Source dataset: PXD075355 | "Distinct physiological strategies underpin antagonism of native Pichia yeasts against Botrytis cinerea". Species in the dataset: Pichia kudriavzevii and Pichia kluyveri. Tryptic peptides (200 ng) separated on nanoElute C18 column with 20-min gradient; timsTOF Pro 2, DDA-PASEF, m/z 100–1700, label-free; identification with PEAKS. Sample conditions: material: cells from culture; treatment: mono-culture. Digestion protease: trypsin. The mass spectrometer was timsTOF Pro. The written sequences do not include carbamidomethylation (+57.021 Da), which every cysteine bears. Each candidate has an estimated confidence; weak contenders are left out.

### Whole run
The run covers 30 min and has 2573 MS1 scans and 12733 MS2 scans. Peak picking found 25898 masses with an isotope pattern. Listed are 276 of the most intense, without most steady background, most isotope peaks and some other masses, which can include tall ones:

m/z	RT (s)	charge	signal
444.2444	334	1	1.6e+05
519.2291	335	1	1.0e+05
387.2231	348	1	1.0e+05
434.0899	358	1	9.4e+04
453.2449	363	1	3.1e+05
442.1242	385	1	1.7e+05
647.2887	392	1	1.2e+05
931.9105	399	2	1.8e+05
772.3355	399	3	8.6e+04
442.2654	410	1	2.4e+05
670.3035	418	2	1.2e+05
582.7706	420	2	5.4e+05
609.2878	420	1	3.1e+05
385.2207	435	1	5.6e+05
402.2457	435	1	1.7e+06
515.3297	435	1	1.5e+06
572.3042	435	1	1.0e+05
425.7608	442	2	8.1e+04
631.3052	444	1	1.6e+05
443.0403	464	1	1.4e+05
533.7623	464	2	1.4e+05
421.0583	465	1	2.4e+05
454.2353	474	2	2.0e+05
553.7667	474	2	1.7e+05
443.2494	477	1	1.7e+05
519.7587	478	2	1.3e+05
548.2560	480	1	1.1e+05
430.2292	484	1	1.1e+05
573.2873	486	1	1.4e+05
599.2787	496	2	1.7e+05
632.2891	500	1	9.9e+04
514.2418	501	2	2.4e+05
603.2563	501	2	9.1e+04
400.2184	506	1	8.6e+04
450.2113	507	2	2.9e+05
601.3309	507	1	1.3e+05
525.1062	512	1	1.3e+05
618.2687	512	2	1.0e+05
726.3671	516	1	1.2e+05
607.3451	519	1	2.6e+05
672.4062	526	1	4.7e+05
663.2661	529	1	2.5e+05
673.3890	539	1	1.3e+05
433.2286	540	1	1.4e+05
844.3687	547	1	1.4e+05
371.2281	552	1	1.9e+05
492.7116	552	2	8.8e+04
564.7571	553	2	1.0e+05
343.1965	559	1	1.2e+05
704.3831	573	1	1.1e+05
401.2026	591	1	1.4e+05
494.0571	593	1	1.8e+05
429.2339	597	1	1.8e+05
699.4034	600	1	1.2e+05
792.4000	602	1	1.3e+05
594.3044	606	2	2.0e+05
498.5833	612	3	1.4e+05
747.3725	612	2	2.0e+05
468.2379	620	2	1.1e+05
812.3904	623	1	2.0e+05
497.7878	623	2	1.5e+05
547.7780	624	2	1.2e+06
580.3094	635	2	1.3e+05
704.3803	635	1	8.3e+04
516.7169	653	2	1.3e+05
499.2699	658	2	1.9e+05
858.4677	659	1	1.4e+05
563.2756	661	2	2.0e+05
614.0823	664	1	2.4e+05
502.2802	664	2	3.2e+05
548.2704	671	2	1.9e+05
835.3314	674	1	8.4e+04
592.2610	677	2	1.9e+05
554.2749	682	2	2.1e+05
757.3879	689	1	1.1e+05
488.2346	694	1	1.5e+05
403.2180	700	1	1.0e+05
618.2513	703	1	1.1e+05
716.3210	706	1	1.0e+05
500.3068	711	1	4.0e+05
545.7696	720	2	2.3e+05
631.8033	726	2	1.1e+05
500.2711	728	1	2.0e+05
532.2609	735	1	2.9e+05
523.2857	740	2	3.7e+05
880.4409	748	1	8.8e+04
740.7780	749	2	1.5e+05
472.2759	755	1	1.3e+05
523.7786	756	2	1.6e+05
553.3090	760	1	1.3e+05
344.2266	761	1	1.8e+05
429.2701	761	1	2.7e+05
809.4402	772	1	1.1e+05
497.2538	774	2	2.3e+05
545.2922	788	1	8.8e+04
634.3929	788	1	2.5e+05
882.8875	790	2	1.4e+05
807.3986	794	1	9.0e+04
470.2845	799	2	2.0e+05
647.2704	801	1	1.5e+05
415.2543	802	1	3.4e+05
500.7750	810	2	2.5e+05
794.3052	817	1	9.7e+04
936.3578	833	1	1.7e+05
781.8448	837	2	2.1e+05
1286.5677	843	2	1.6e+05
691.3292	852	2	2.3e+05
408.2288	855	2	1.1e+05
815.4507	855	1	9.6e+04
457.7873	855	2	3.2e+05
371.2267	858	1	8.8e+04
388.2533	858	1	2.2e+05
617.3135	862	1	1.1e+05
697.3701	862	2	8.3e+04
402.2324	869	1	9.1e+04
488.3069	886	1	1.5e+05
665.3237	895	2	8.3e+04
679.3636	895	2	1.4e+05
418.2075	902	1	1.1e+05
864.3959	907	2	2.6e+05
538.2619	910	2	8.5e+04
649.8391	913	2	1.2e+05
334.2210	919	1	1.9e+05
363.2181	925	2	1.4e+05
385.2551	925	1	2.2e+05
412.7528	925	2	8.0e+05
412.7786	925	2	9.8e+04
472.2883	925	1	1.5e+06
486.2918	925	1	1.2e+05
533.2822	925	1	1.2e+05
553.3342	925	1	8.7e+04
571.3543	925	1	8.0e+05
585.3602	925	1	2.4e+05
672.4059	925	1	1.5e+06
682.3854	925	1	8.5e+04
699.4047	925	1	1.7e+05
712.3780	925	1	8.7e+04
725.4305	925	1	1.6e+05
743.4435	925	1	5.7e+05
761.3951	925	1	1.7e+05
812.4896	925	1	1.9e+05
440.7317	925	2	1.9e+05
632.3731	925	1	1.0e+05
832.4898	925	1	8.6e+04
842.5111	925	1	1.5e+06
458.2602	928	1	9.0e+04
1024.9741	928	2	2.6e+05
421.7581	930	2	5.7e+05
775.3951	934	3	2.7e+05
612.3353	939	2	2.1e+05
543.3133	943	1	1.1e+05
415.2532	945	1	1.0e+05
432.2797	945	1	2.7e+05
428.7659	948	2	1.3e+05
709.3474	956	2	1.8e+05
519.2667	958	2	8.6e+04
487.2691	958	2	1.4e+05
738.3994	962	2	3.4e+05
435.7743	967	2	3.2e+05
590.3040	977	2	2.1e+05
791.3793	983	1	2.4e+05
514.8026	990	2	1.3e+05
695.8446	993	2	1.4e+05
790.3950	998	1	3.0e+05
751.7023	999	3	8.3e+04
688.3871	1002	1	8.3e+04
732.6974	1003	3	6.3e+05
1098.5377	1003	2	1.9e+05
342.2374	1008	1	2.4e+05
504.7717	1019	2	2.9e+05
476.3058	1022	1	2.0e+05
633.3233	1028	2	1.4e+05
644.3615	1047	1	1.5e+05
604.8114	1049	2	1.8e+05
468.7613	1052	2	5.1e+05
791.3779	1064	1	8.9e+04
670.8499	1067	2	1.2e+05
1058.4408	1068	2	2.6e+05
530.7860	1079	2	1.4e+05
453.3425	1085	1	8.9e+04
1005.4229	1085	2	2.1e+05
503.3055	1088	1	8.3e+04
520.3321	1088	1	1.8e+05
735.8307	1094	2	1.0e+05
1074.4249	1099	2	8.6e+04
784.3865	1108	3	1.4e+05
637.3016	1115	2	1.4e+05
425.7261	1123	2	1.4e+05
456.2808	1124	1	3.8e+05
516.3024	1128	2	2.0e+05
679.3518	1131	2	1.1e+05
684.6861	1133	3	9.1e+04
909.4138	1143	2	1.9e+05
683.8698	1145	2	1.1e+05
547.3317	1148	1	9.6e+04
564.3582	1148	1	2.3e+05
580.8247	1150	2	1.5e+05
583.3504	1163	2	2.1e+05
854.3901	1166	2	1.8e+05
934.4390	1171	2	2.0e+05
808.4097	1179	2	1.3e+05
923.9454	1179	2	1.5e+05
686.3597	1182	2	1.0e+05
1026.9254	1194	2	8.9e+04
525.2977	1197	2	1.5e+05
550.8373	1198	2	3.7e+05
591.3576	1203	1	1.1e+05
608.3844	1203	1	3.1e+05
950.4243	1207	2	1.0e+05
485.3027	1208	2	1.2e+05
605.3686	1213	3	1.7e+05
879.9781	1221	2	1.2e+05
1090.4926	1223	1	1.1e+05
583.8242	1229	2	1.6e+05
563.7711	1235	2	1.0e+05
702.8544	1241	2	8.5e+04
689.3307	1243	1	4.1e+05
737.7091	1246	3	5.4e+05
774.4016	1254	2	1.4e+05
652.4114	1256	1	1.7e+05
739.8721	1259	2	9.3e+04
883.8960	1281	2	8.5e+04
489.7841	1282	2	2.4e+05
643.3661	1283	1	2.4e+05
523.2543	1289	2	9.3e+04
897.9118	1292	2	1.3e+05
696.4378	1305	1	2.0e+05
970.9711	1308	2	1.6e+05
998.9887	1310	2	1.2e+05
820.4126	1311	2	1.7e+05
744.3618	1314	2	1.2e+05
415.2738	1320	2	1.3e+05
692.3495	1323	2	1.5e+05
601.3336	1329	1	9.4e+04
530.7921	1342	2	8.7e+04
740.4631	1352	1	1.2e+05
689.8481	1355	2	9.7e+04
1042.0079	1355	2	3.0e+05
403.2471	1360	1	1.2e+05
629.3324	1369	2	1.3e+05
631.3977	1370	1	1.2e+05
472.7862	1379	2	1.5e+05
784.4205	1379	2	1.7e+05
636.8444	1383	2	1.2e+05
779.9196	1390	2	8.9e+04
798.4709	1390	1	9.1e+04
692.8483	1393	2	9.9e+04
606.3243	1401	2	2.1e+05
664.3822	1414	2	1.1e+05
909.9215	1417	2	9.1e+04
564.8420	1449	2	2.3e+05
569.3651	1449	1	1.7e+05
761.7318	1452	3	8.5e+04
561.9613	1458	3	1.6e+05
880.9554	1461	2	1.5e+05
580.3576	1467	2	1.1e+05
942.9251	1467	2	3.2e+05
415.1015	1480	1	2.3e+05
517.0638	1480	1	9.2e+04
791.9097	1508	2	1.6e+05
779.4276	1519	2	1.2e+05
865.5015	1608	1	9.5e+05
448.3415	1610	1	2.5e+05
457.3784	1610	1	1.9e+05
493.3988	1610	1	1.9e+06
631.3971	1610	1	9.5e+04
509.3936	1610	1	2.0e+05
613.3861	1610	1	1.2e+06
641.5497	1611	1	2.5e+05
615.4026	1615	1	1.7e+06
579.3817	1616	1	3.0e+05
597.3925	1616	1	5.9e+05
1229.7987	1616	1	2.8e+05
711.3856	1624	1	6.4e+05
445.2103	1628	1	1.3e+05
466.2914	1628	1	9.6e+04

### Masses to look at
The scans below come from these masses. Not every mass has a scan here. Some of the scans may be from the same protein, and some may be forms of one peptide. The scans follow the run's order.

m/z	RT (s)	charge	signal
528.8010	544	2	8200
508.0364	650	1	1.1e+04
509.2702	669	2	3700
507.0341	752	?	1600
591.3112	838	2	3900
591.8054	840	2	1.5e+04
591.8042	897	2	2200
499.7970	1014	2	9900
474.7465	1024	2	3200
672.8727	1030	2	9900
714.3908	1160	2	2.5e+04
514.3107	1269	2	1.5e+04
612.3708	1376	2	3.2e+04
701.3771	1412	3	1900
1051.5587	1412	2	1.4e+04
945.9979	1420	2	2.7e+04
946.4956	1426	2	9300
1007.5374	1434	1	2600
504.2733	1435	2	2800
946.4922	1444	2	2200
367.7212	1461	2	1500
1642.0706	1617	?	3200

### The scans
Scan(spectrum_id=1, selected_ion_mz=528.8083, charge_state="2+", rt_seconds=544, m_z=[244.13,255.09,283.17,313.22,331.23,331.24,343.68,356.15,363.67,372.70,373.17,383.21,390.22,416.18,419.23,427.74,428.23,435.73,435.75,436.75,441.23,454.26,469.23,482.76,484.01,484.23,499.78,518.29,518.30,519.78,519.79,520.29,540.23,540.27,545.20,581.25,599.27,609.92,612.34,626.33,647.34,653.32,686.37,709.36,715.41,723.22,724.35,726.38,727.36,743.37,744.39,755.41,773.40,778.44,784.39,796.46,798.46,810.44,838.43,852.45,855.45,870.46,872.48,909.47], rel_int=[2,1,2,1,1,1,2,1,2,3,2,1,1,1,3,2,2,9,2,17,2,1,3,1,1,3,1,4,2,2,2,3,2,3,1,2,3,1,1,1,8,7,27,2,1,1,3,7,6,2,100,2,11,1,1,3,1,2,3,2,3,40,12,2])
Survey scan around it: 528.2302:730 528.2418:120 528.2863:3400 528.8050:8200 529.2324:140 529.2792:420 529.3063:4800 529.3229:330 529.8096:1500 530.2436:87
Likeliest peptide: ALKPEVSANK (very high)
Source protein: Ribosomal 60S subunit protein L18B (DAPK24_024990, A0AAV5R316)
Peak assignments: [(744.39, "y7"), (436.75, "y8^2"), (872.48, "y8"), (647.34, "y6"), (726.38, "y7-18"), (727.36, "y7-17"), (518.29, "y5"), (796.46, "b8"), (372.70, "y7^2"), (419.23, "y4"), (855.45, "y8-17"), (520.29, "prec-17^2"), (519.79, "prec-18^2"), (427.74, "y8-18^2"), (428.23, "y8-17^2"), (244.13, "y2-17"), (454.26, "int KPEV"), (313.22, "b3"), (778.44, "b8-18"), (390.22, "b8-17^2")]
Likely also present: GKPSPEEIAK/2 at m/z 528.29, with b3 283.17, y3 331.23, y6 686.37, y7 773.40, b8 838.43, y8 870.46, b9 909.47

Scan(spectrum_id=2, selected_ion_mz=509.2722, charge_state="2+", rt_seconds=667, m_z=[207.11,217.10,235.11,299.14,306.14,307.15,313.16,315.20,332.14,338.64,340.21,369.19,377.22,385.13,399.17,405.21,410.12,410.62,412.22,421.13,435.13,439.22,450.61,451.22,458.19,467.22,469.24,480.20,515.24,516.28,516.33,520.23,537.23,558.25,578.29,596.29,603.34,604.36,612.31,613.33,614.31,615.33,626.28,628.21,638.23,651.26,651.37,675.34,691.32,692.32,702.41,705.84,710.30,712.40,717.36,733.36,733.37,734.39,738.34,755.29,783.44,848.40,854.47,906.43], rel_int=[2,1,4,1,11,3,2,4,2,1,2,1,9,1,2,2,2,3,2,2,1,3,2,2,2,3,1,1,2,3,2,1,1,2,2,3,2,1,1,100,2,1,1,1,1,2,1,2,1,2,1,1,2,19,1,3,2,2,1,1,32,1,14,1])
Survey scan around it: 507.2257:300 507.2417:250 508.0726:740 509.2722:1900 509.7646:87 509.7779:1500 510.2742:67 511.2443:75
Likeliest peptide: YAAVPSNPAK (very high)
Source protein: 60S ribosomal protein L17-B (BOH78_4011, A0A099P6Y2)
Peak assignments: [(613.33, "y6"), (783.44, "y8"), (712.40, "y7"), (854.47, "y9"), (306.14, "b3"), (377.22, "a4"), (315.20, "y3"), (235.11, "b2"), (596.29, "y6-17"), (516.28, "y5"), (405.21, "b4"), (412.22, "y4-17"), (207.11, "a2"), (217.10, "b2-18")]

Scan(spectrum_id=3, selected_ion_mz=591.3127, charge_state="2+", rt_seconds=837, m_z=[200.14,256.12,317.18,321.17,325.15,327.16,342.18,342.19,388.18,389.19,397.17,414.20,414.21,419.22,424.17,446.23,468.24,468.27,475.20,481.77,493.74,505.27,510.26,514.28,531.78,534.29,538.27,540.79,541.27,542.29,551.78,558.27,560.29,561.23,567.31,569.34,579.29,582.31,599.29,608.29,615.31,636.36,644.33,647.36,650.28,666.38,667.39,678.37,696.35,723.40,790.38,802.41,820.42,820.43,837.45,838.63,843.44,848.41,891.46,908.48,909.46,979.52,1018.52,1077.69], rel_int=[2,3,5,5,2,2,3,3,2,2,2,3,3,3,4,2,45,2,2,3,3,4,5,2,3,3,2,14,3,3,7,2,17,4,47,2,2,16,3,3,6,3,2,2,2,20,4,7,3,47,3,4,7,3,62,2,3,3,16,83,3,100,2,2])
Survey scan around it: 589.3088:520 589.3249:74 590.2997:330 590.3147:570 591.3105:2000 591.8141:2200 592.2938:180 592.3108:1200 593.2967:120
Likeliest peptide: TTAANGVVFSSK (very high)
Source protein: Porin (DAPK24_021260, A0AAV5R4M3)
Peak assignments: [(979.52, "y10"), (908.48, "y9"), (837.45, "y8"), (567.31, "y5"), (723.40, "y7"), (468.24, "y4"), (666.38, "y6"), (582.31, "prec-18^2"), (891.46, "y9-17"), (540.79, "y11^2"), (820.42, "y8-17"), (615.31, "b7"), (321.17, "y3"), (696.35, "b8-18"), (531.78, "y11-18^2"), (843.44, "b9-18"), (342.18, "int ANGV"), (419.22, "y8^2"), (446.23, "y9-17^2"), (327.16, "b4-18")]

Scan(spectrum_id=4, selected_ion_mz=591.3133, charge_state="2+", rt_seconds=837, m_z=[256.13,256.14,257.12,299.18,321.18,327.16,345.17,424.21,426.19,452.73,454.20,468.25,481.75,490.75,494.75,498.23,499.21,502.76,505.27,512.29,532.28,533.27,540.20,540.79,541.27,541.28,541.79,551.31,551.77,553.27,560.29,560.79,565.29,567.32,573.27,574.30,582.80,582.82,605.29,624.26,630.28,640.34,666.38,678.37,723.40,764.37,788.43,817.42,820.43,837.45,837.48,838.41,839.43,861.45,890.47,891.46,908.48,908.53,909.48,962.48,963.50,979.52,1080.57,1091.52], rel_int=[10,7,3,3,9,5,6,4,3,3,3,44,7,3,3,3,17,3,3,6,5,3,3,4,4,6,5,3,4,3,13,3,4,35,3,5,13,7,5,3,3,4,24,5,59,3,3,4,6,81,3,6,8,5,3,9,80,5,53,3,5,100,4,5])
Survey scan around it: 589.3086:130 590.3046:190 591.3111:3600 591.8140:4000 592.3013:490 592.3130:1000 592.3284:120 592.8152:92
The same precursor as scan 3 and at about the same time. The peaks in common include scan 3's y4, y5, y6, y7, y8, y9, y10 and y11^2.
Likeliest peptide: TTAANGVVFSSK (very high)
Source protein: Porin (DAPK24_021260, A0AAV5R4M3)
Peak assignments: [(979.52, "y10"), (837.45, "y8"), (908.48, "y9"), (723.40, "y7"), (468.25, "y4"), (567.32, "y5"), (666.38, "y6"), (499.21, "b6-17"), (582.80, "prec-17^2"), (256.13, "b3-18"), (891.46, "y9-17"), (321.18, "y3"), (481.75, "y10-17^2"), (820.43, "y8-17"), (327.16, "b4-18"), (861.45, "b9"), (1080.57, "y11"), (540.79, "y11^2"), (257.12, "int AAN"), (890.47, "y9-18"), (498.23, "b6-18")]

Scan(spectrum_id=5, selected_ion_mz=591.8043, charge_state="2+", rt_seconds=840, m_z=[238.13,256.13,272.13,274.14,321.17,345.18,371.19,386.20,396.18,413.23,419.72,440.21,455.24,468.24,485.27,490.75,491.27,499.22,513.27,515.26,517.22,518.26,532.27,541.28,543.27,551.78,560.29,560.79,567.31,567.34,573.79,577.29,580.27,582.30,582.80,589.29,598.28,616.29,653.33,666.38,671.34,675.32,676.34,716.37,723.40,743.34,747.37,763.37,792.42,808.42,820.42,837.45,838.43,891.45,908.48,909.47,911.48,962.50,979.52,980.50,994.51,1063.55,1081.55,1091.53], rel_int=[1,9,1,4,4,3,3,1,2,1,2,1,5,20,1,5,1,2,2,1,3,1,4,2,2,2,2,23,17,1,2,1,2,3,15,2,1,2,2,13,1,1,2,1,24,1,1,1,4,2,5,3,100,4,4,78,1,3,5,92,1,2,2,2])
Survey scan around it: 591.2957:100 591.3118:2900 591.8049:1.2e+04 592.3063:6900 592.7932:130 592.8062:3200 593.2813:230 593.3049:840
Compared with scan 4, this peptide measures about 0.98 Da heavier. The peaks in common include that scan's y3, y4, y5, y6 and y7. Moved by the same mass, divided by the ion's charge: that scan's y8 to 838.43, y9 to 909.47, y10 to 980.50, y11 to 1081.55, y11^2 to 541.28.
Likeliest peptide: TTAAN[Deamidated]GVVFSSK (very high)
Source protein: Porin (DAPK24_021260, A0AAV5R4M3)
Peak assignments: [(838.43, "y8"), (980.50, "y10"), (909.47, "y9"), (723.40, "y7"), (468.24, "y4"), (567.31, "y5"), (582.80, "prec-18^2"), (666.38, "y6"), (256.13, "b3-18"), (490.75, "y10^2"), (455.24, "y9^2"), (820.42, "y8-18"), (321.17, "y3"), (274.14, "b3"), (532.27, "y11-18^2"), (891.45, "y9-18"), (517.22, "b6"), (962.50, "y10-18"), (345.18, "b4"), (371.19, "int N[Deamidated]GVV"), (616.29, "b7"), (541.28, "y11^2"), (1081.55, "y11"), (499.22, "b6-18"), (419.72, "y8^2"), (1063.55, "y11-18"), (598.28, "b7-18")]

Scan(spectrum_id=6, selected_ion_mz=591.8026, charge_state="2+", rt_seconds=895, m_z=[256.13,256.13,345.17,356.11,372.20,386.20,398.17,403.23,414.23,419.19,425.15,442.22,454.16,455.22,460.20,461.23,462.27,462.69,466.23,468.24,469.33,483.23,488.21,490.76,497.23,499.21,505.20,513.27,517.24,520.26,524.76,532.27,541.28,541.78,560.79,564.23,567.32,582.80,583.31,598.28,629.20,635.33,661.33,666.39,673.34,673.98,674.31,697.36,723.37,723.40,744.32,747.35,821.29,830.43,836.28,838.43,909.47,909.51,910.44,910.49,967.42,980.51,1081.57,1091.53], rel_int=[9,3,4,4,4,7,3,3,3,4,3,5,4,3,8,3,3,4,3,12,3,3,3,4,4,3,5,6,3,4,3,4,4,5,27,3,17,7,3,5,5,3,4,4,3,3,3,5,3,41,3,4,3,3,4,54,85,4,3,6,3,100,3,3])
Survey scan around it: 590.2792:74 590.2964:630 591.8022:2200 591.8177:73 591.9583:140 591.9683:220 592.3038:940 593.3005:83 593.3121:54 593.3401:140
Same precursor as scan 5. Shared peaks include scan 5's y6, y7, y8, y9, y10, y10^2, y11 and y11^2.
Likeliest peptide: TTAAN[Deamidated]GVVFSSK (very high)
Source protein: Porin (DAPK24_021260, A0AAV5R4M3)
Peak assignments: [(980.51, "y10"), (909.47, "y9"), (838.43, "y8"), (723.40, "y7"), (567.32, "y5"), (468.24, "y4"), (256.13, "b3-18"), (460.20, "b5"), (582.80, "prec-18^2"), (598.28, "b7-18"), (697.36, "b8-18"), (532.27, "y11-18^2"), (345.17, "b4"), (666.39, "y6"), (490.76, "y10^2"), (541.28, "y11^2"), (403.23, "int GVVF"), (499.21, "b6-18"), (1081.57, "y11")]

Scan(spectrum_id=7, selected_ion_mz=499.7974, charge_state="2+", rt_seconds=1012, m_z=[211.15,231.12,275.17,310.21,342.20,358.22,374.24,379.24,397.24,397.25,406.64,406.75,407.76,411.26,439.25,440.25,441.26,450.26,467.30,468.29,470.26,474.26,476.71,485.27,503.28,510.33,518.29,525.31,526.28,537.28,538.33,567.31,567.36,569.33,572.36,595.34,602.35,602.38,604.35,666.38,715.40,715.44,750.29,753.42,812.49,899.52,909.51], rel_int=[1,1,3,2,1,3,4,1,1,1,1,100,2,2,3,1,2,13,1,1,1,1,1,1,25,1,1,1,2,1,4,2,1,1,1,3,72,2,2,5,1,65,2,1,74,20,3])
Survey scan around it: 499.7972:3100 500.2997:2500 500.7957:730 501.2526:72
Likeliest peptide: VSPLVEVGAK (very high)
Source protein: Porin (DAPK24_021260, A0AAV5R4M3)
Peak assignments: [(406.75, "y8^2"), (812.49, "y8"), (602.35, "y6"), (715.44, "y7"), (503.28, "y5"), (899.52, "y9"), (450.26, "y9^2"), (374.24, "y4"), (358.22, "y7^2"), (595.34, "int PLVEVG"), (275.17, "y3"), (439.25, "int PLVE"), (310.21, "int PLV"), (441.26, "y9-18^2"), (485.27, "y5-18"), (397.25, "b4"), (379.24, "b4-18"), (342.20, "int LVE")]

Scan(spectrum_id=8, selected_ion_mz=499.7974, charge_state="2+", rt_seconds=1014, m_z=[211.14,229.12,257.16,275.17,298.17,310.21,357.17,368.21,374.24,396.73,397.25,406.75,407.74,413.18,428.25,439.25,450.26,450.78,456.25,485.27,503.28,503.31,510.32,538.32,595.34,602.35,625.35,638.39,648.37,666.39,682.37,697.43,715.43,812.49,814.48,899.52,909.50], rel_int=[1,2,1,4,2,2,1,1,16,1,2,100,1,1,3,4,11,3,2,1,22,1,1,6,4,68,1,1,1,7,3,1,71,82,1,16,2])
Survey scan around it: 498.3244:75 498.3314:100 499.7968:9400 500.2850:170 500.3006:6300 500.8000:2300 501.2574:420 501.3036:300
The same precursor as scan 7 and at about the same time. The peaks in common include scan 7's y4, y5, y6, y7, y8, y8^2, y9 and y9^2.
Likeliest peptide: VSPLVEVGAK (very high)
Source protein: Porin (DAPK24_021260, A0AAV5R4M3)
Peak assignments: [(406.75, "y8^2"), (812.49, "y8"), (715.43, "y7"), (602.35, "y6"), (503.28, "y5"), (899.52, "y9"), (374.24, "y4"), (450.26, "y9^2"), (538.32, "int PLVEV"), (439.25, "int PLVE"), (275.17, "y3"), (595.34, "int PLVEVG"), (397.25, "b4"), (298.17, "int SPL"), (697.43, "y7-18"), (485.27, "y5-18"), (257.16, "y3-18")]

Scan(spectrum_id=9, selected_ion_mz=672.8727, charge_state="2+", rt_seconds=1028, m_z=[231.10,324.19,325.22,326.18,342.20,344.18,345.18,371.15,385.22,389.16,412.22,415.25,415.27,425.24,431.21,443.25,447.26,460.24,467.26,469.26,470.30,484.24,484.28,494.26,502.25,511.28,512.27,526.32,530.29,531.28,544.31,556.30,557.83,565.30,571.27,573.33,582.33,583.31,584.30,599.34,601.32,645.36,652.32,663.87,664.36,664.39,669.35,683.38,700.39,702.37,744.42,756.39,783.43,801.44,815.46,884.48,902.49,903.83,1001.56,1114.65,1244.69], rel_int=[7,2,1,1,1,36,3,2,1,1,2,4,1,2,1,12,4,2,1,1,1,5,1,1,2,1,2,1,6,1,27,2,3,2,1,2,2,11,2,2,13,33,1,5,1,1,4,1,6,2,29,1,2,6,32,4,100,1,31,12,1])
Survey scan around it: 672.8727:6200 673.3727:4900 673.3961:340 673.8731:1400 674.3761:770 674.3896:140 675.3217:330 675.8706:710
Likeliest peptide: TELVSAVTPNVSK (very high)
Source protein: Porin (DAPK24_021260, A0AAV5R4M3)
Peak assignments: [(902.49, "y9"), (344.18, "b3"), (645.36, "y6"), (815.46, "y8"), (1001.56, "y10"), (744.42, "y7"), (544.31, "y5"), (601.32, "b6"), (1114.65, "y11"), (443.25, "b4"), (583.31, "b6-18"), (231.10, "b2"), (530.29, "b5"), (700.39, "b7"), (801.44, "b8"), (663.87, "prec-18^2"), (447.26, "y4"), (884.48, "y9-18"), (415.25, "a4"), (557.83, "y11^2"), (512.27, "b5-18"), (425.24, "b4-18"), (573.33, "a6"), (783.43, "b8-18"), (324.19, "int ELV-18"), (664.36, "prec-17^2"), (326.18, "b3-18"), (342.20, "int ELV")]

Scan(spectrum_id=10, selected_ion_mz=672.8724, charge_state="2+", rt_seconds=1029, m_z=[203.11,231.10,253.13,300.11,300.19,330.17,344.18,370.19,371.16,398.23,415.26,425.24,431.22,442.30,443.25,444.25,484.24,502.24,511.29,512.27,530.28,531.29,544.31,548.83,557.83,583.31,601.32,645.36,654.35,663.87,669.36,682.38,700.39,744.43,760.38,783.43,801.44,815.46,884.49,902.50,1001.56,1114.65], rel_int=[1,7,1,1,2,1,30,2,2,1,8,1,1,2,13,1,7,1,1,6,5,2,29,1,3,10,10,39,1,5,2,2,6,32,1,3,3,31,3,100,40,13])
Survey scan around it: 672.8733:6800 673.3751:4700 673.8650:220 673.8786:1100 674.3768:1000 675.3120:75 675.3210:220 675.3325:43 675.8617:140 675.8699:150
The same precursor as scan 9 and at about the same time. The peaks in common include scan 9's y5, y6, y7, y8, y9, y10, y11 and y11^2.
Likeliest peptide: TELVSAVTPNVSK (very high)
Source protein: Porin (DAPK24_021260, A0AAV5R4M3)
Peak assignments: [(902.50, "y9"), (1001.56, "y10"), (645.36, "y6"), (744.43, "y7"), (815.46, "y8"), (344.18, "b3"), (544.31, "y5"), (1114.65, "y11"), (443.25, "b4"), (583.31, "b6-18"), (601.32, "b6"), (415.26, "a4"), (231.10, "b2"), (700.39, "b7"), (512.27, "b5-18"), (663.87, "prec-18^2"), (783.43, "b8-18"), (801.44, "b8"), (557.83, "y11^2"), (884.49, "y9-18"), (682.38, "b7-18"), (300.19, "int LVS"), (425.24, "b4-18"), (548.83, "y11-18^2")]

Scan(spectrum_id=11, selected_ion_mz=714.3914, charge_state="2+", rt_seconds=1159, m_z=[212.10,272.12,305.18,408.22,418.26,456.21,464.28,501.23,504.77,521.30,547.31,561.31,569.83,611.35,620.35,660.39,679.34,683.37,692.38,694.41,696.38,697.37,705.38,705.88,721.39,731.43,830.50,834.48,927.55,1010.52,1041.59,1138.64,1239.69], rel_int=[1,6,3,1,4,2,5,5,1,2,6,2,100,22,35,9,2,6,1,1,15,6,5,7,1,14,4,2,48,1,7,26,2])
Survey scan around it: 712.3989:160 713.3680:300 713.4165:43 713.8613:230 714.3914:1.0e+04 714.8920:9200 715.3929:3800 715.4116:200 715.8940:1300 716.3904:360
Likeliest peptide: STTPNPVALEIASK (very high)
Source protein: Porin (DAPK24_021260, A0AAV5R4M3)
Peak assignments: [(569.83, "y11^2"), (927.55, "y9"), (620.35, "y12^2"), (1138.64, "y11"), (611.35, "y12-18^2"), (731.43, "y7"), (660.39, "y6"), (705.88, "prec-17^2"), (1041.59, "y10"), (272.12, "b3-18"), (547.31, "y5"), (501.23, "b5"), (464.28, "y9^2"), (705.38, "prec-18^2"), (830.50, "y8"), (418.26, "y4"), (305.18, "y3"), (1239.69, "y12"), (679.34, "b7-18"), (561.31, "y11-17^2"), (521.30, "y10^2"), (212.10, "int PN"), (408.22, "int PNPV"), (1010.52, "b10")]

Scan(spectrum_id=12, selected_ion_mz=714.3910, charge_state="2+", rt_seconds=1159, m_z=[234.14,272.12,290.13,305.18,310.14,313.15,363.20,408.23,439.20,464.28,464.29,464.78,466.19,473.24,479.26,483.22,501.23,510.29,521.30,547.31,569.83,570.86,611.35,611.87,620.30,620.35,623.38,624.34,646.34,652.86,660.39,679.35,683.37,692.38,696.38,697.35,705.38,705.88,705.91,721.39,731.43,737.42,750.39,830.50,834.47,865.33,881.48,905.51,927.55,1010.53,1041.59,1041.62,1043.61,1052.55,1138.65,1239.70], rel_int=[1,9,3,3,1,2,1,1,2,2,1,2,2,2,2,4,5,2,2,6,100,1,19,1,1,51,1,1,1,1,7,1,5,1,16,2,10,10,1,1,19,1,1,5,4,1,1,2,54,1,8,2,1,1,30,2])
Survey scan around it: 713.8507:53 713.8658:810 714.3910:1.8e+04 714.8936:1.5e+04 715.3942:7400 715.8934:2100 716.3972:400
Same precursor as scan 11 and at about the same time. The peaks in common include scan 11's y9, y9^2, y10, y10^2, y11, y11^2, y12 and y12^2.
Likeliest peptide: STTPNPVALEIASK (very high)
Source protein: Porin (DAPK24_021260, A0AAV5R4M3)
Peak assignments: [(569.83, "y11^2"), (927.55, "y9"), (620.35, "y12^2"), (1138.65, "y11"), (611.35, "y12-18^2"), (731.43, "y7"), (705.88, "prec-17^2"), (705.38, "prec-18^2"), (272.12, "b3-18"), (1041.59, "y10"), (660.39, "y6"), (547.31, "y5"), (830.50, "y8"), (501.23, "b5"), (483.22, "b5-18"), (305.18, "y3"), (290.13, "b3"), (313.15, "int TPN"), (1239.70, "y12"), (521.30, "y10^2"), (464.28, "y9^2"), (479.26, "int PNPVA"), (697.35, "b7"), (473.24, "a5"), (510.29, "int PVALE"), (1010.53, "b10"), (679.35, "b7-18"), (881.48, "b9"), (750.39, "b8-18"), (623.38, "int PVALEI"), (234.14, "y2"), (408.23, "int PNPV")]

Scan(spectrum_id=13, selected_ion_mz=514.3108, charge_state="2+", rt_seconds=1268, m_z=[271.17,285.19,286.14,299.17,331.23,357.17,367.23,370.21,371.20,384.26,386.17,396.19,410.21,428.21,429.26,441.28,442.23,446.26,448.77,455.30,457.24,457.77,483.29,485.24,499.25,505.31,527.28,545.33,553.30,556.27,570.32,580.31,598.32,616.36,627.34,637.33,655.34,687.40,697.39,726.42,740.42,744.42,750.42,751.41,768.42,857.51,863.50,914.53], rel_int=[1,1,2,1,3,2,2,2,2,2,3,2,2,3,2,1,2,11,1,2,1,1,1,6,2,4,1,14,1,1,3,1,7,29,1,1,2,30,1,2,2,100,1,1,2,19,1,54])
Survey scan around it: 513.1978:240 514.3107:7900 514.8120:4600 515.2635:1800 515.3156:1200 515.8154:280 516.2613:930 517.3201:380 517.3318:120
Likeliest peptide: LGLGAAVDALK (very high)
Source protein: Porin (DAPK24_021260, A0AAV5R4M3)
Peak assignments: [(744.42, "y8"), (914.53, "y10"), (687.40, "y7"), (616.36, "y6"), (857.51, "y9"), (545.33, "y5"), (446.26, "y4"), (505.31, "prec-18^2"), (331.23, "y3"), (357.17, "int AAVD"), (455.30, "a6"), (726.42, "y8-18"), (429.26, "y9^2"), (768.42, "b9"), (286.14, "int AVD"), (740.42, "a9"), (697.39, "b8"), (448.77, "y10-18^2"), (299.17, "int GLGA"), (483.29, "b6"), (457.77, "y10^2"), (863.50, "b10-18"), (750.42, "b9-18")]

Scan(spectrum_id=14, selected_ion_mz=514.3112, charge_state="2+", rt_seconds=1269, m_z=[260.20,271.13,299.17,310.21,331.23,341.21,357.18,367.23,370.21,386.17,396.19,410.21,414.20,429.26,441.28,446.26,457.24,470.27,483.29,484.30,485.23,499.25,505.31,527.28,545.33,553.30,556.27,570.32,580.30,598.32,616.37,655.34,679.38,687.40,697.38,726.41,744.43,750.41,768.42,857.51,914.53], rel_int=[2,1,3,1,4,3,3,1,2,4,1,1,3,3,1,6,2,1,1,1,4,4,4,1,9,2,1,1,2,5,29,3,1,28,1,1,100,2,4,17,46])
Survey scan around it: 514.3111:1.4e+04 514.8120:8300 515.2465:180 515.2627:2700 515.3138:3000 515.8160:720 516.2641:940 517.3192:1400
The same precursor as scan 13 and at about the same time. Shared peaks include scan 13's y4, y5, y6, y7, y8, y9, y9^2 and y10.
Likeliest peptide: LGLGAAVDALK (very high)
Source protein: Porin (DAPK24_021260, A0AAV5R4M3)
Peak assignments: [(744.43, "y8"), (914.53, "y10"), (616.37, "y6"), (687.40, "y7"), (857.51, "y9"), (545.33, "y5"), (446.26, "y4"), (768.42, "b9"), (331.23, "y3"), (505.31, "prec-18^2"), (429.26, "y9^2"), (357.18, "int AAVD"), (750.41, "b9-18"), (260.20, "y2"), (697.38, "b8"), (679.38, "b8-18"), (726.41, "y8-18"), (483.29, "b6")]

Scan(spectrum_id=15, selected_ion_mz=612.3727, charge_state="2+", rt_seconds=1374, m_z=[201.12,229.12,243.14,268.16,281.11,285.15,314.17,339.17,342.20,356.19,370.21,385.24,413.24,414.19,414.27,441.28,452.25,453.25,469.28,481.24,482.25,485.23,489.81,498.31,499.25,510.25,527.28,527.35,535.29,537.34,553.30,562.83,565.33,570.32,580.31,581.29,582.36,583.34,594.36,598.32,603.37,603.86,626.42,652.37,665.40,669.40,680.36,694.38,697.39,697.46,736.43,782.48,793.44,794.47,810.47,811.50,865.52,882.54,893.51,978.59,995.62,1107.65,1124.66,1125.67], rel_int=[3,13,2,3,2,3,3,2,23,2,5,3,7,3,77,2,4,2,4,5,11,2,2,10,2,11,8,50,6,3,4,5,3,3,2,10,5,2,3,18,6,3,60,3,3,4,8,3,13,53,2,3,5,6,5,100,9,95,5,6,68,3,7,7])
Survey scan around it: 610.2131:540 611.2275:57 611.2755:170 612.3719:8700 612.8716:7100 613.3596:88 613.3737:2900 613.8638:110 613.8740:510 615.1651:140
Likeliest peptide: VELANAVLPGLK (very high)
Source protein: Porin (DAPK24_021260, A0AAV5R4M3)
Peak assignments: [(811.50, "y8"), (882.54, "y9"), (414.27, "y4"), (995.62, "y10"), (626.42, "y6"), (697.46, "y7"), (527.35, "y5"), (342.20, "b3"), (598.32, "b6"), (697.39, "b7"), (229.12, "b2"), (510.25, "b5-17"), (581.29, "b6-17"), (498.31, "y10^2"), (865.52, "y9-17"), (527.28, "b5"), (680.36, "b7-17"), (1125.67, "y11 iso1"), (413.24, "b4"), (1124.66, "y11"), (794.47, "y8-17"), (603.37, "prec-18^2"), (978.59, "y10-17"), (370.21, "int LANA"), (562.83, "y11^2"), (793.44, "b8-17"), (810.47, "b8"), (385.24, "a4"), (285.15, "int NAV"), (268.16, "int LPG"), (314.17, "int ELA"), (201.12, "a2"), (1107.65, "y11-17"), (570.32, "a6"), (782.48, "a8"), (603.86, "prec-17^2"), (356.19, "int ANAV"), (243.14, "int EL"), (580.31, "b6-18")]

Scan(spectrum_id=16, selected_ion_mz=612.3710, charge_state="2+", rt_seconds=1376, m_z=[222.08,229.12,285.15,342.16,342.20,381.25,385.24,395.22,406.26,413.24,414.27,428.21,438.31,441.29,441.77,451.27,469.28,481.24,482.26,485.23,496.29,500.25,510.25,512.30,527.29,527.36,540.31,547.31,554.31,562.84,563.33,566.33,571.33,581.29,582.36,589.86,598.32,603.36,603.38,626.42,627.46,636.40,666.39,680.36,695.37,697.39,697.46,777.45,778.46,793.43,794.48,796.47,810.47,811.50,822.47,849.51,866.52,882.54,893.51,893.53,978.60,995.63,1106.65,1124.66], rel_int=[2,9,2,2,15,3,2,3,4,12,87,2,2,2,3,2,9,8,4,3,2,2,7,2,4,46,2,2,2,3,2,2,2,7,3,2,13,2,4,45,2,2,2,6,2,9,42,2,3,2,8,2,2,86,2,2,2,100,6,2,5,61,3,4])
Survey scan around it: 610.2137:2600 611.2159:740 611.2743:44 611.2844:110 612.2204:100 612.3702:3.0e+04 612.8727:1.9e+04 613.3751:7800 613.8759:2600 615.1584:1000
Same precursor as scan 15 and at about the same time. Shared peaks include that scan's y5, y6, y7, y8, y9, y10, y11 and y11^2.
Likeliest peptide: VELANAVLPGLK (very high)
Source protein: Porin (DAPK24_021260, A0AAV5R4M3)
Peak assignments: [(882.54, "y9"), (414.27, "y4"), (811.50, "y8"), (995.63, "y10"), (527.36, "y5"), (626.42, "y6"), (697.46, "y7"), (342.20, "b3"), (598.32, "b6"), (413.24, "b4"), (229.12, "b2"), (697.39, "b7"), (794.48, "y8-17"), (581.29, "b6-17"), (510.25, "b5-17"), (680.36, "b7-17"), (978.60, "y10-17"), (1124.66, "y11"), (406.26, "y8^2"), (527.29, "b5"), (562.84, "y11^2"), (441.77, "y9^2"), (1106.65, "y11-18"), (810.47, "b8"), (603.36, "prec-18^2"), (285.15, "int NAV"), (385.24, "a4"), (428.21, "int ELAN")]

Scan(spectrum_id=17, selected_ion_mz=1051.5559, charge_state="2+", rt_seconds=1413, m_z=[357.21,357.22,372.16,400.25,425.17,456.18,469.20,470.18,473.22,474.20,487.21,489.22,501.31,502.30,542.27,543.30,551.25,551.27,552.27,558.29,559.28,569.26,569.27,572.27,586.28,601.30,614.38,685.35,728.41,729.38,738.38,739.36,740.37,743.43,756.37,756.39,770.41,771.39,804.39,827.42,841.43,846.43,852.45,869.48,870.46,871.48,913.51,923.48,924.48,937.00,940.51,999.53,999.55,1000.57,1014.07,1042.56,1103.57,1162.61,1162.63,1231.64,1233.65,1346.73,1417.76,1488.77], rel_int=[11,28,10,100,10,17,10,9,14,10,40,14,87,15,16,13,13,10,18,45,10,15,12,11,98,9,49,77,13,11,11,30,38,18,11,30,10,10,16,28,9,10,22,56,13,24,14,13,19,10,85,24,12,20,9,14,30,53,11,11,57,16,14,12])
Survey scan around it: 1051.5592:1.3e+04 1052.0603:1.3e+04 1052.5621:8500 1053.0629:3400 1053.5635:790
Likeliest peptide: VNDSGIVALAYQQELTPGVK (very high)
Source protein: Porin (DAPK24_021260, A0AAV5R4M3)
Peak assignments: [(400.25, "y4"), (586.28, "b6"), (501.31, "y5"), (940.51, "b10"), (685.35, "b7"), (1233.65, "y11"), (869.48, "b9"), (1162.61, "y10"), (614.38, "y6"), (558.29, "a6"), (739.36, "b8-17"), (1103.57, "b11"), (756.39, "b8"), (871.48, "y8"), (852.45, "b9-17"), (743.43, "y7"), (456.18, "b5-17"), (1346.73, "y12"), (569.26, "b6-17"), (1417.76, "y13"), (1042.56, "prec-18^2"), (923.48, "b10-17"), (999.55, "y9"), (738.38, "b8-18"), (1231.64, "b12")]

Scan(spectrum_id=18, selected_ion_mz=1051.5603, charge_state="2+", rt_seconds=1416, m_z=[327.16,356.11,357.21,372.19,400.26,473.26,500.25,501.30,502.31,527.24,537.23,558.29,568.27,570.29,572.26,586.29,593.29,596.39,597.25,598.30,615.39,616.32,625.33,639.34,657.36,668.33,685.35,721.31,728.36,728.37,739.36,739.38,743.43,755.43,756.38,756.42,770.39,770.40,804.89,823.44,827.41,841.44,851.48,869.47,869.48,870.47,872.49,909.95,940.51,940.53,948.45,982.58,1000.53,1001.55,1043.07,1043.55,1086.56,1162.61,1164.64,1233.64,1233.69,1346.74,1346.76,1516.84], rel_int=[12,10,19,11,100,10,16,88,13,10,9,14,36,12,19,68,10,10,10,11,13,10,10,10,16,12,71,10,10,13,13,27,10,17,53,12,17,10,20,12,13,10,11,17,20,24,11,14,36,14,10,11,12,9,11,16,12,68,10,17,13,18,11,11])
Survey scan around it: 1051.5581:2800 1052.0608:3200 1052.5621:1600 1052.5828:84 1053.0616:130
Same precursor as scan 17 and at about the same time. The peaks in common include that scan's b9, b10, y4, y5, y7, y10, y11 and y12.
Likeliest peptide: VNDSGIVALAYQQELTPGVK (high)
Source protein: Porin (DAPK24_021260, A0AAV5R4M3)
Peak assignments: [(400.26, "y4"), (501.30, "y5"), (685.35, "b7"), (586.29, "b6"), (1162.61, "y10"), (756.38, "b8"), (568.27, "b6-18"), (940.51, "b10"), (1346.74, "y12"), (1233.64, "y11"), (869.47, "b9"), (558.29, "a6"), (739.36, "b8-17"), (668.33, "b7-17"), (1086.56, "b11-17"), (1516.84, "y14"), (851.48, "b9-18"), (743.43, "y7")]

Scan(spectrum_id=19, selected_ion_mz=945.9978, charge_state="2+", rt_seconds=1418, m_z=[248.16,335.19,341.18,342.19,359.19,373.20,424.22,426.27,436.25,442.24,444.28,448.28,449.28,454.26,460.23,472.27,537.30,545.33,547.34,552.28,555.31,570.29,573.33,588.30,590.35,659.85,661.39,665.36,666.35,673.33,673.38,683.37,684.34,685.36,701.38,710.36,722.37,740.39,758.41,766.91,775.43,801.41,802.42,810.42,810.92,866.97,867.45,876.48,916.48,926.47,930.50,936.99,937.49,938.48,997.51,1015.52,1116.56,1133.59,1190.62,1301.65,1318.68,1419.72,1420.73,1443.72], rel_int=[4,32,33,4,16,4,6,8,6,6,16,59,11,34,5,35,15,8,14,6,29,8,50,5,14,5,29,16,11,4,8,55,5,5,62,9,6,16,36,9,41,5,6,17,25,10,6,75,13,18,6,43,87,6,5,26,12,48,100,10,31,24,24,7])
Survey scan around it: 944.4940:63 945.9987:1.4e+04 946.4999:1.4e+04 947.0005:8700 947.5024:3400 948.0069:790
Likeliest peptide: TGLSLTQGWATNNVLSTK (very high)
Source protein: Porin (DAPK24_021260, A0AAV5R4M3)
Peak assignments: [(1190.62, "y11"), (937.49, "prec-17^2"), (876.48, "y8"), (701.38, "b7"), (448.28, "y4"), (683.37, "b7-18"), (573.33, "b6"), (1133.59, "y10"), (936.99, "prec-18^2"), (775.43, "y7"), (758.41, "b8"), (472.27, "b5"), (454.26, "b5-18"), (341.18, "b4-18"), (335.19, "y3"), (1318.68, "y12"), (555.31, "b6-18"), (661.39, "y6"), (1015.52, "b10"), (810.92, "y15^2 iso1"), (1420.73, "y13 iso1"), (1419.72, "y13"), (926.47, "b9-18"), (810.42, "y15^2"), (444.28, "a5"), (740.39, "b8-18"), (359.19, "b4"), (547.34, "y5"), (1116.56, "b11"), (1301.65, "y12-17"), (866.97, "y16^2"), (710.36, "y13^2"), (766.91, "y14^2"), (673.38, "a7"), (545.33, "a6"), (1443.72, "b14"), (930.50, "y9-17"), (801.41, "y15-18^2"), (684.34, "b7-17"), (659.85, "y12^2"), (997.51, "b10-18"), (248.16, "y2")]

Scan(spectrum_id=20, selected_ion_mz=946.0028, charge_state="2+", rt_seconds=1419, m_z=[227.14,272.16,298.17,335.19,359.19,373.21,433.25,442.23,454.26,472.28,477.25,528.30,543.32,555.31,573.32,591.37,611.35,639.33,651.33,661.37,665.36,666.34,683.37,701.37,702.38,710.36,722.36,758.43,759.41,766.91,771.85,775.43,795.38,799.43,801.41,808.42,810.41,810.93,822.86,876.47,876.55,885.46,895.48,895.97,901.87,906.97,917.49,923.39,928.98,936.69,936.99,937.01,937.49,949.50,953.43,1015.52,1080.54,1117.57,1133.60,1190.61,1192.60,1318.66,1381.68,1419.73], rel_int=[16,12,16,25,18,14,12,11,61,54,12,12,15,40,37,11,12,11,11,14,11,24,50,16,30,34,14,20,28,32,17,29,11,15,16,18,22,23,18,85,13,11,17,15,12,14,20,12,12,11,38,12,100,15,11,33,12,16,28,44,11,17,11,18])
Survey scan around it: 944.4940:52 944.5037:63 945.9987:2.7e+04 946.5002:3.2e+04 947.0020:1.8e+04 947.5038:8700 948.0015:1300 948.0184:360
The same precursor as scan 19 and at about the same time. The peaks in common include that scan's y8, y10, y11, y12, y13, y13^2, y14^2 and y15^2.
Likeliest peptide: TGLSLTQGWATNNVLSTK (very high)
Source protein: Porin (DAPK24_021260, A0AAV5R4M3)
Peak assignments: [(937.49, "prec-17^2"), (876.47, "y8"), (454.26, "b5-18"), (472.28, "b5"), (683.37, "b7-18"), (1190.61, "y11"), (555.31, "b6-18"), (936.99, "prec-18^2"), (573.32, "b6"), (710.36, "y13^2"), (1015.52, "b10"), (766.91, "y14^2"), (775.43, "y7"), (1133.60, "y10"), (335.19, "y3"), (810.41, "y15^2"), (1419.73, "y13"), (359.19, "b4"), (895.48, "y17^2"), (1318.66, "y12"), (701.37, "b7"), (801.41, "y15-18^2"), (272.16, "b3"), (651.33, "y12-17^2")]

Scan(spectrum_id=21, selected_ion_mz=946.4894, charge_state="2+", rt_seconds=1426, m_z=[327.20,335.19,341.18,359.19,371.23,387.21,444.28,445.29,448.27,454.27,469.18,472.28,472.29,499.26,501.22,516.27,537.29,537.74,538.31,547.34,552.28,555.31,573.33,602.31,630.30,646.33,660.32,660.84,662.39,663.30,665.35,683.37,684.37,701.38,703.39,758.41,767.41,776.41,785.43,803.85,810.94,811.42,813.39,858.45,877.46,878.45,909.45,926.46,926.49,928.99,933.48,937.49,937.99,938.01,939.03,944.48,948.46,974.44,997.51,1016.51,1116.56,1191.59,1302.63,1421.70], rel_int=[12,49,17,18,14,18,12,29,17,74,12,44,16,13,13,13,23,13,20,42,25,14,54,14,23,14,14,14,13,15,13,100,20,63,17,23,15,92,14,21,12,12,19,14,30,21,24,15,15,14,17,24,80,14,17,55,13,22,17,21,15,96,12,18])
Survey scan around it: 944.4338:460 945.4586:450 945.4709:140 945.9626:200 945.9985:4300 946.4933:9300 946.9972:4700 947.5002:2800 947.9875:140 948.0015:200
Against scan 20, this peptide measures about 0.97 Da heavier. Recurring here: that scan's b4, b5, b6, b7 and y3. Moved by the same mass, divided by the ion's charge: that scan's y7 to 776.41, y8 to 877.46, y11 to 1191.59, y14^2 to 767.41.
Likeliest peptide: TGLSLTQGWATNN[Deamidated]VLSTK (high); else TGLSLTQGWATN[Deamidated]NVLSTK (very low)
Localization is not certain.
Source protein: Porin (DAPK24_021260, A0AAV5R4M3)
Peak assignments (best match): [(683.37, "b7-18"), (1191.59, "y11"), (776.41, "y7"), (937.99, "prec-17^2"), (454.27, "b5-18"), (701.38, "b7"), (944.48, "b9"), (573.33, "b6"), (335.19, "y3"), (472.28, "b5"), (547.34, "y5"), (877.46, "y8"), (937.49, "prec-18^2"), (758.41, "b8"), (359.19, "b4"), (341.18, "b4-18"), (997.51, "b10-18"), (448.27, "y4"), (1116.56, "b11"), (767.41, "y14^2"), (926.46, "b9-18"), (660.32, "y12^2"), (371.23, "int GLSL"), (858.45, "y16-18^2"), (555.31, "b6-18"), (444.28, "a5"), (1302.63, "y12-17")]

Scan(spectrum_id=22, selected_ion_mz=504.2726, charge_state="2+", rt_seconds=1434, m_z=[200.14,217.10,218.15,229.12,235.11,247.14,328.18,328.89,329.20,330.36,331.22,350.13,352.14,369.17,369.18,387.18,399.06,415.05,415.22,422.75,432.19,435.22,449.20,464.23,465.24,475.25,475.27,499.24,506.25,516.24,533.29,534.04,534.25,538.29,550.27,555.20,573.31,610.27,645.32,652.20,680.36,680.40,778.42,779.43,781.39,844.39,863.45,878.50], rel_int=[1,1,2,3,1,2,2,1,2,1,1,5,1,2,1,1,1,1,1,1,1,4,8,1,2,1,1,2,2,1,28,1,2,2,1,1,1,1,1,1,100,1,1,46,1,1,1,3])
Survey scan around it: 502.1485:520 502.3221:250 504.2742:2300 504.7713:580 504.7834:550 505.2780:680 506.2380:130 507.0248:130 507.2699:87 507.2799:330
Likeliest peptide: [Acetyl]-SVVFSDIAK (very high)
Source protein: Porin (DAPK24_021260, A0AAV5R4M3)
Peak assignments: [(680.36, "y6"), (779.43, "y7"), (533.29, "y5"), (449.20, "int VFSD"), (350.13, "int FSD"), (878.50, "y8"), (229.12, "b2"), (218.15, "y2"), (328.18, "b3"), (200.14, "y2-18"), (217.10, "int FS-18"), (235.11, "int FS"), (475.25, "b4")]

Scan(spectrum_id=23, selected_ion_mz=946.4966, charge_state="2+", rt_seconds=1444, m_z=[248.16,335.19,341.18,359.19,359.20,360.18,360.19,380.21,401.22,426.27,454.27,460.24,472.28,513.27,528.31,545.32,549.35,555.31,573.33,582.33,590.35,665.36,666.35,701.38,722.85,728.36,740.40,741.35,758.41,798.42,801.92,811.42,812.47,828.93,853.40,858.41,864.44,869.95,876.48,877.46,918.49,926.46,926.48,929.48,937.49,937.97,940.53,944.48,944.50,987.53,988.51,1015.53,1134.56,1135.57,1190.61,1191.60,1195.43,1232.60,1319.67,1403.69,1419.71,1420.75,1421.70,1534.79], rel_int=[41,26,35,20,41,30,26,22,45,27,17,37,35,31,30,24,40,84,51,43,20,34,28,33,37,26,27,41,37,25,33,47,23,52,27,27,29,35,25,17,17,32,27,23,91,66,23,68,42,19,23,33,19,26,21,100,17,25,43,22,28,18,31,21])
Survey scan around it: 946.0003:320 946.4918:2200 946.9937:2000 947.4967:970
The same precursor as scan 21 and at about the same time. Recurring here: that scan's b5, b6, b7, b8, b9, y3, y8 and y11.
Likeliest peptide: TGLSLTQGWATNN[Deamidated]VLSTK (low); else TGLSLTQGWATN[Deamidated]NVLSTK (low)
Localization is not certain.
Source protein: Porin (DAPK24_021260, A0AAV5R4M3)
Peak assignments (best match): [(1191.60, "y11"), (937.49, "prec-18^2"), (555.31, "b6-18"), (944.48, "b9"), (937.97, "prec-17^2"), (573.33, "b6"), (1319.67, "y12"), (248.16, "y2"), (758.41, "b8"), (341.18, "b4-18"), (472.28, "b5"), (701.38, "b7"), (801.92, "y15-18^2"), (1015.53, "b10"), (740.40, "b8-18"), (926.48, "b9-18"), (335.19, "y3"), (1135.57, "y10 iso1"), (1403.69, "y13-17"), (359.19, "b4"), (987.53, "a10"), (1134.56, "y10"), (454.27, "b5-18"), (877.46, "y8")]

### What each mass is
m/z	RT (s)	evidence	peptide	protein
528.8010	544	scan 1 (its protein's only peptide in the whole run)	ALKPEVSANK	Ribosomal 60S subunit protein L18B (A0AAV5R316) (rests on one peptide)
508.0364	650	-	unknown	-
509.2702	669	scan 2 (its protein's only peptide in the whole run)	YAAVPSNPAK	60S ribosomal protein L17-B (A0A099P6Y2) (rests on one peptide)
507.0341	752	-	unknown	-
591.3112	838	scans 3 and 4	TTAANGVVFSSK	Porin (A0AAV5R4M3)
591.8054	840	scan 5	TTAAN[Deamidated]GVVFSSK	Porin (A0AAV5R4M3)
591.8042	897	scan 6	TTAAN[Deamidated]GVVFSSK	Porin (A0AAV5R4M3)
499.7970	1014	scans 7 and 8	VSPLVEVGAK	Porin (A0AAV5R4M3)
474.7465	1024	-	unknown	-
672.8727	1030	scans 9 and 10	TELVSAVTPNVSK	Porin (A0AAV5R4M3)
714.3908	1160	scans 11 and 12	STTPNPVALEIASK	Porin (A0AAV5R4M3)
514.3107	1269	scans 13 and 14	LGLGAAVDALK	Porin (A0AAV5R4M3)
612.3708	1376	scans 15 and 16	VELANAVLPGLK	Porin (A0AAV5R4M3)
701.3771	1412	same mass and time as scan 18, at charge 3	VNDSGIVALAYQQELTPGVK	Porin (A0AAV5R4M3)
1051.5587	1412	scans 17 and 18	VNDSGIVALAYQQELTPGVK	Porin (A0AAV5R4M3)
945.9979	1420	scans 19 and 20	TGLSLTQGWATNNVLSTK	Porin (A0AAV5R4M3)
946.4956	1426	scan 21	TGLSLTQGWATNN[Deamidated]VLSTK (site uncertain)	Porin (A0AAV5R4M3)
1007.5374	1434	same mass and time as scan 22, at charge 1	[Acetyl]-SVVFSDIAK	Porin (A0AAV5R4M3)
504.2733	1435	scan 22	[Acetyl]-SVVFSDIAK	Porin (A0AAV5R4M3)
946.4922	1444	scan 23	TGLSLTQGWATNN[Deamidated]VLSTK (site uncertain)	Porin (A0AAV5R4M3)
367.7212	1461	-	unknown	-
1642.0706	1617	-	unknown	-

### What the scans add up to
- Scans 3, 4, 5, 6, 7, 8, 9, 10, 11, 12, 13, 14, 15, 16, 17, 18, 19, 20, 21, 22 and 23: 9 peptides of Porin (DAPK24_021260, A0AAV5R4M3). These scans cover residues 2-10, 32-43, 64-106, 194-203, 210-223 and 236-266 of its 282 residues.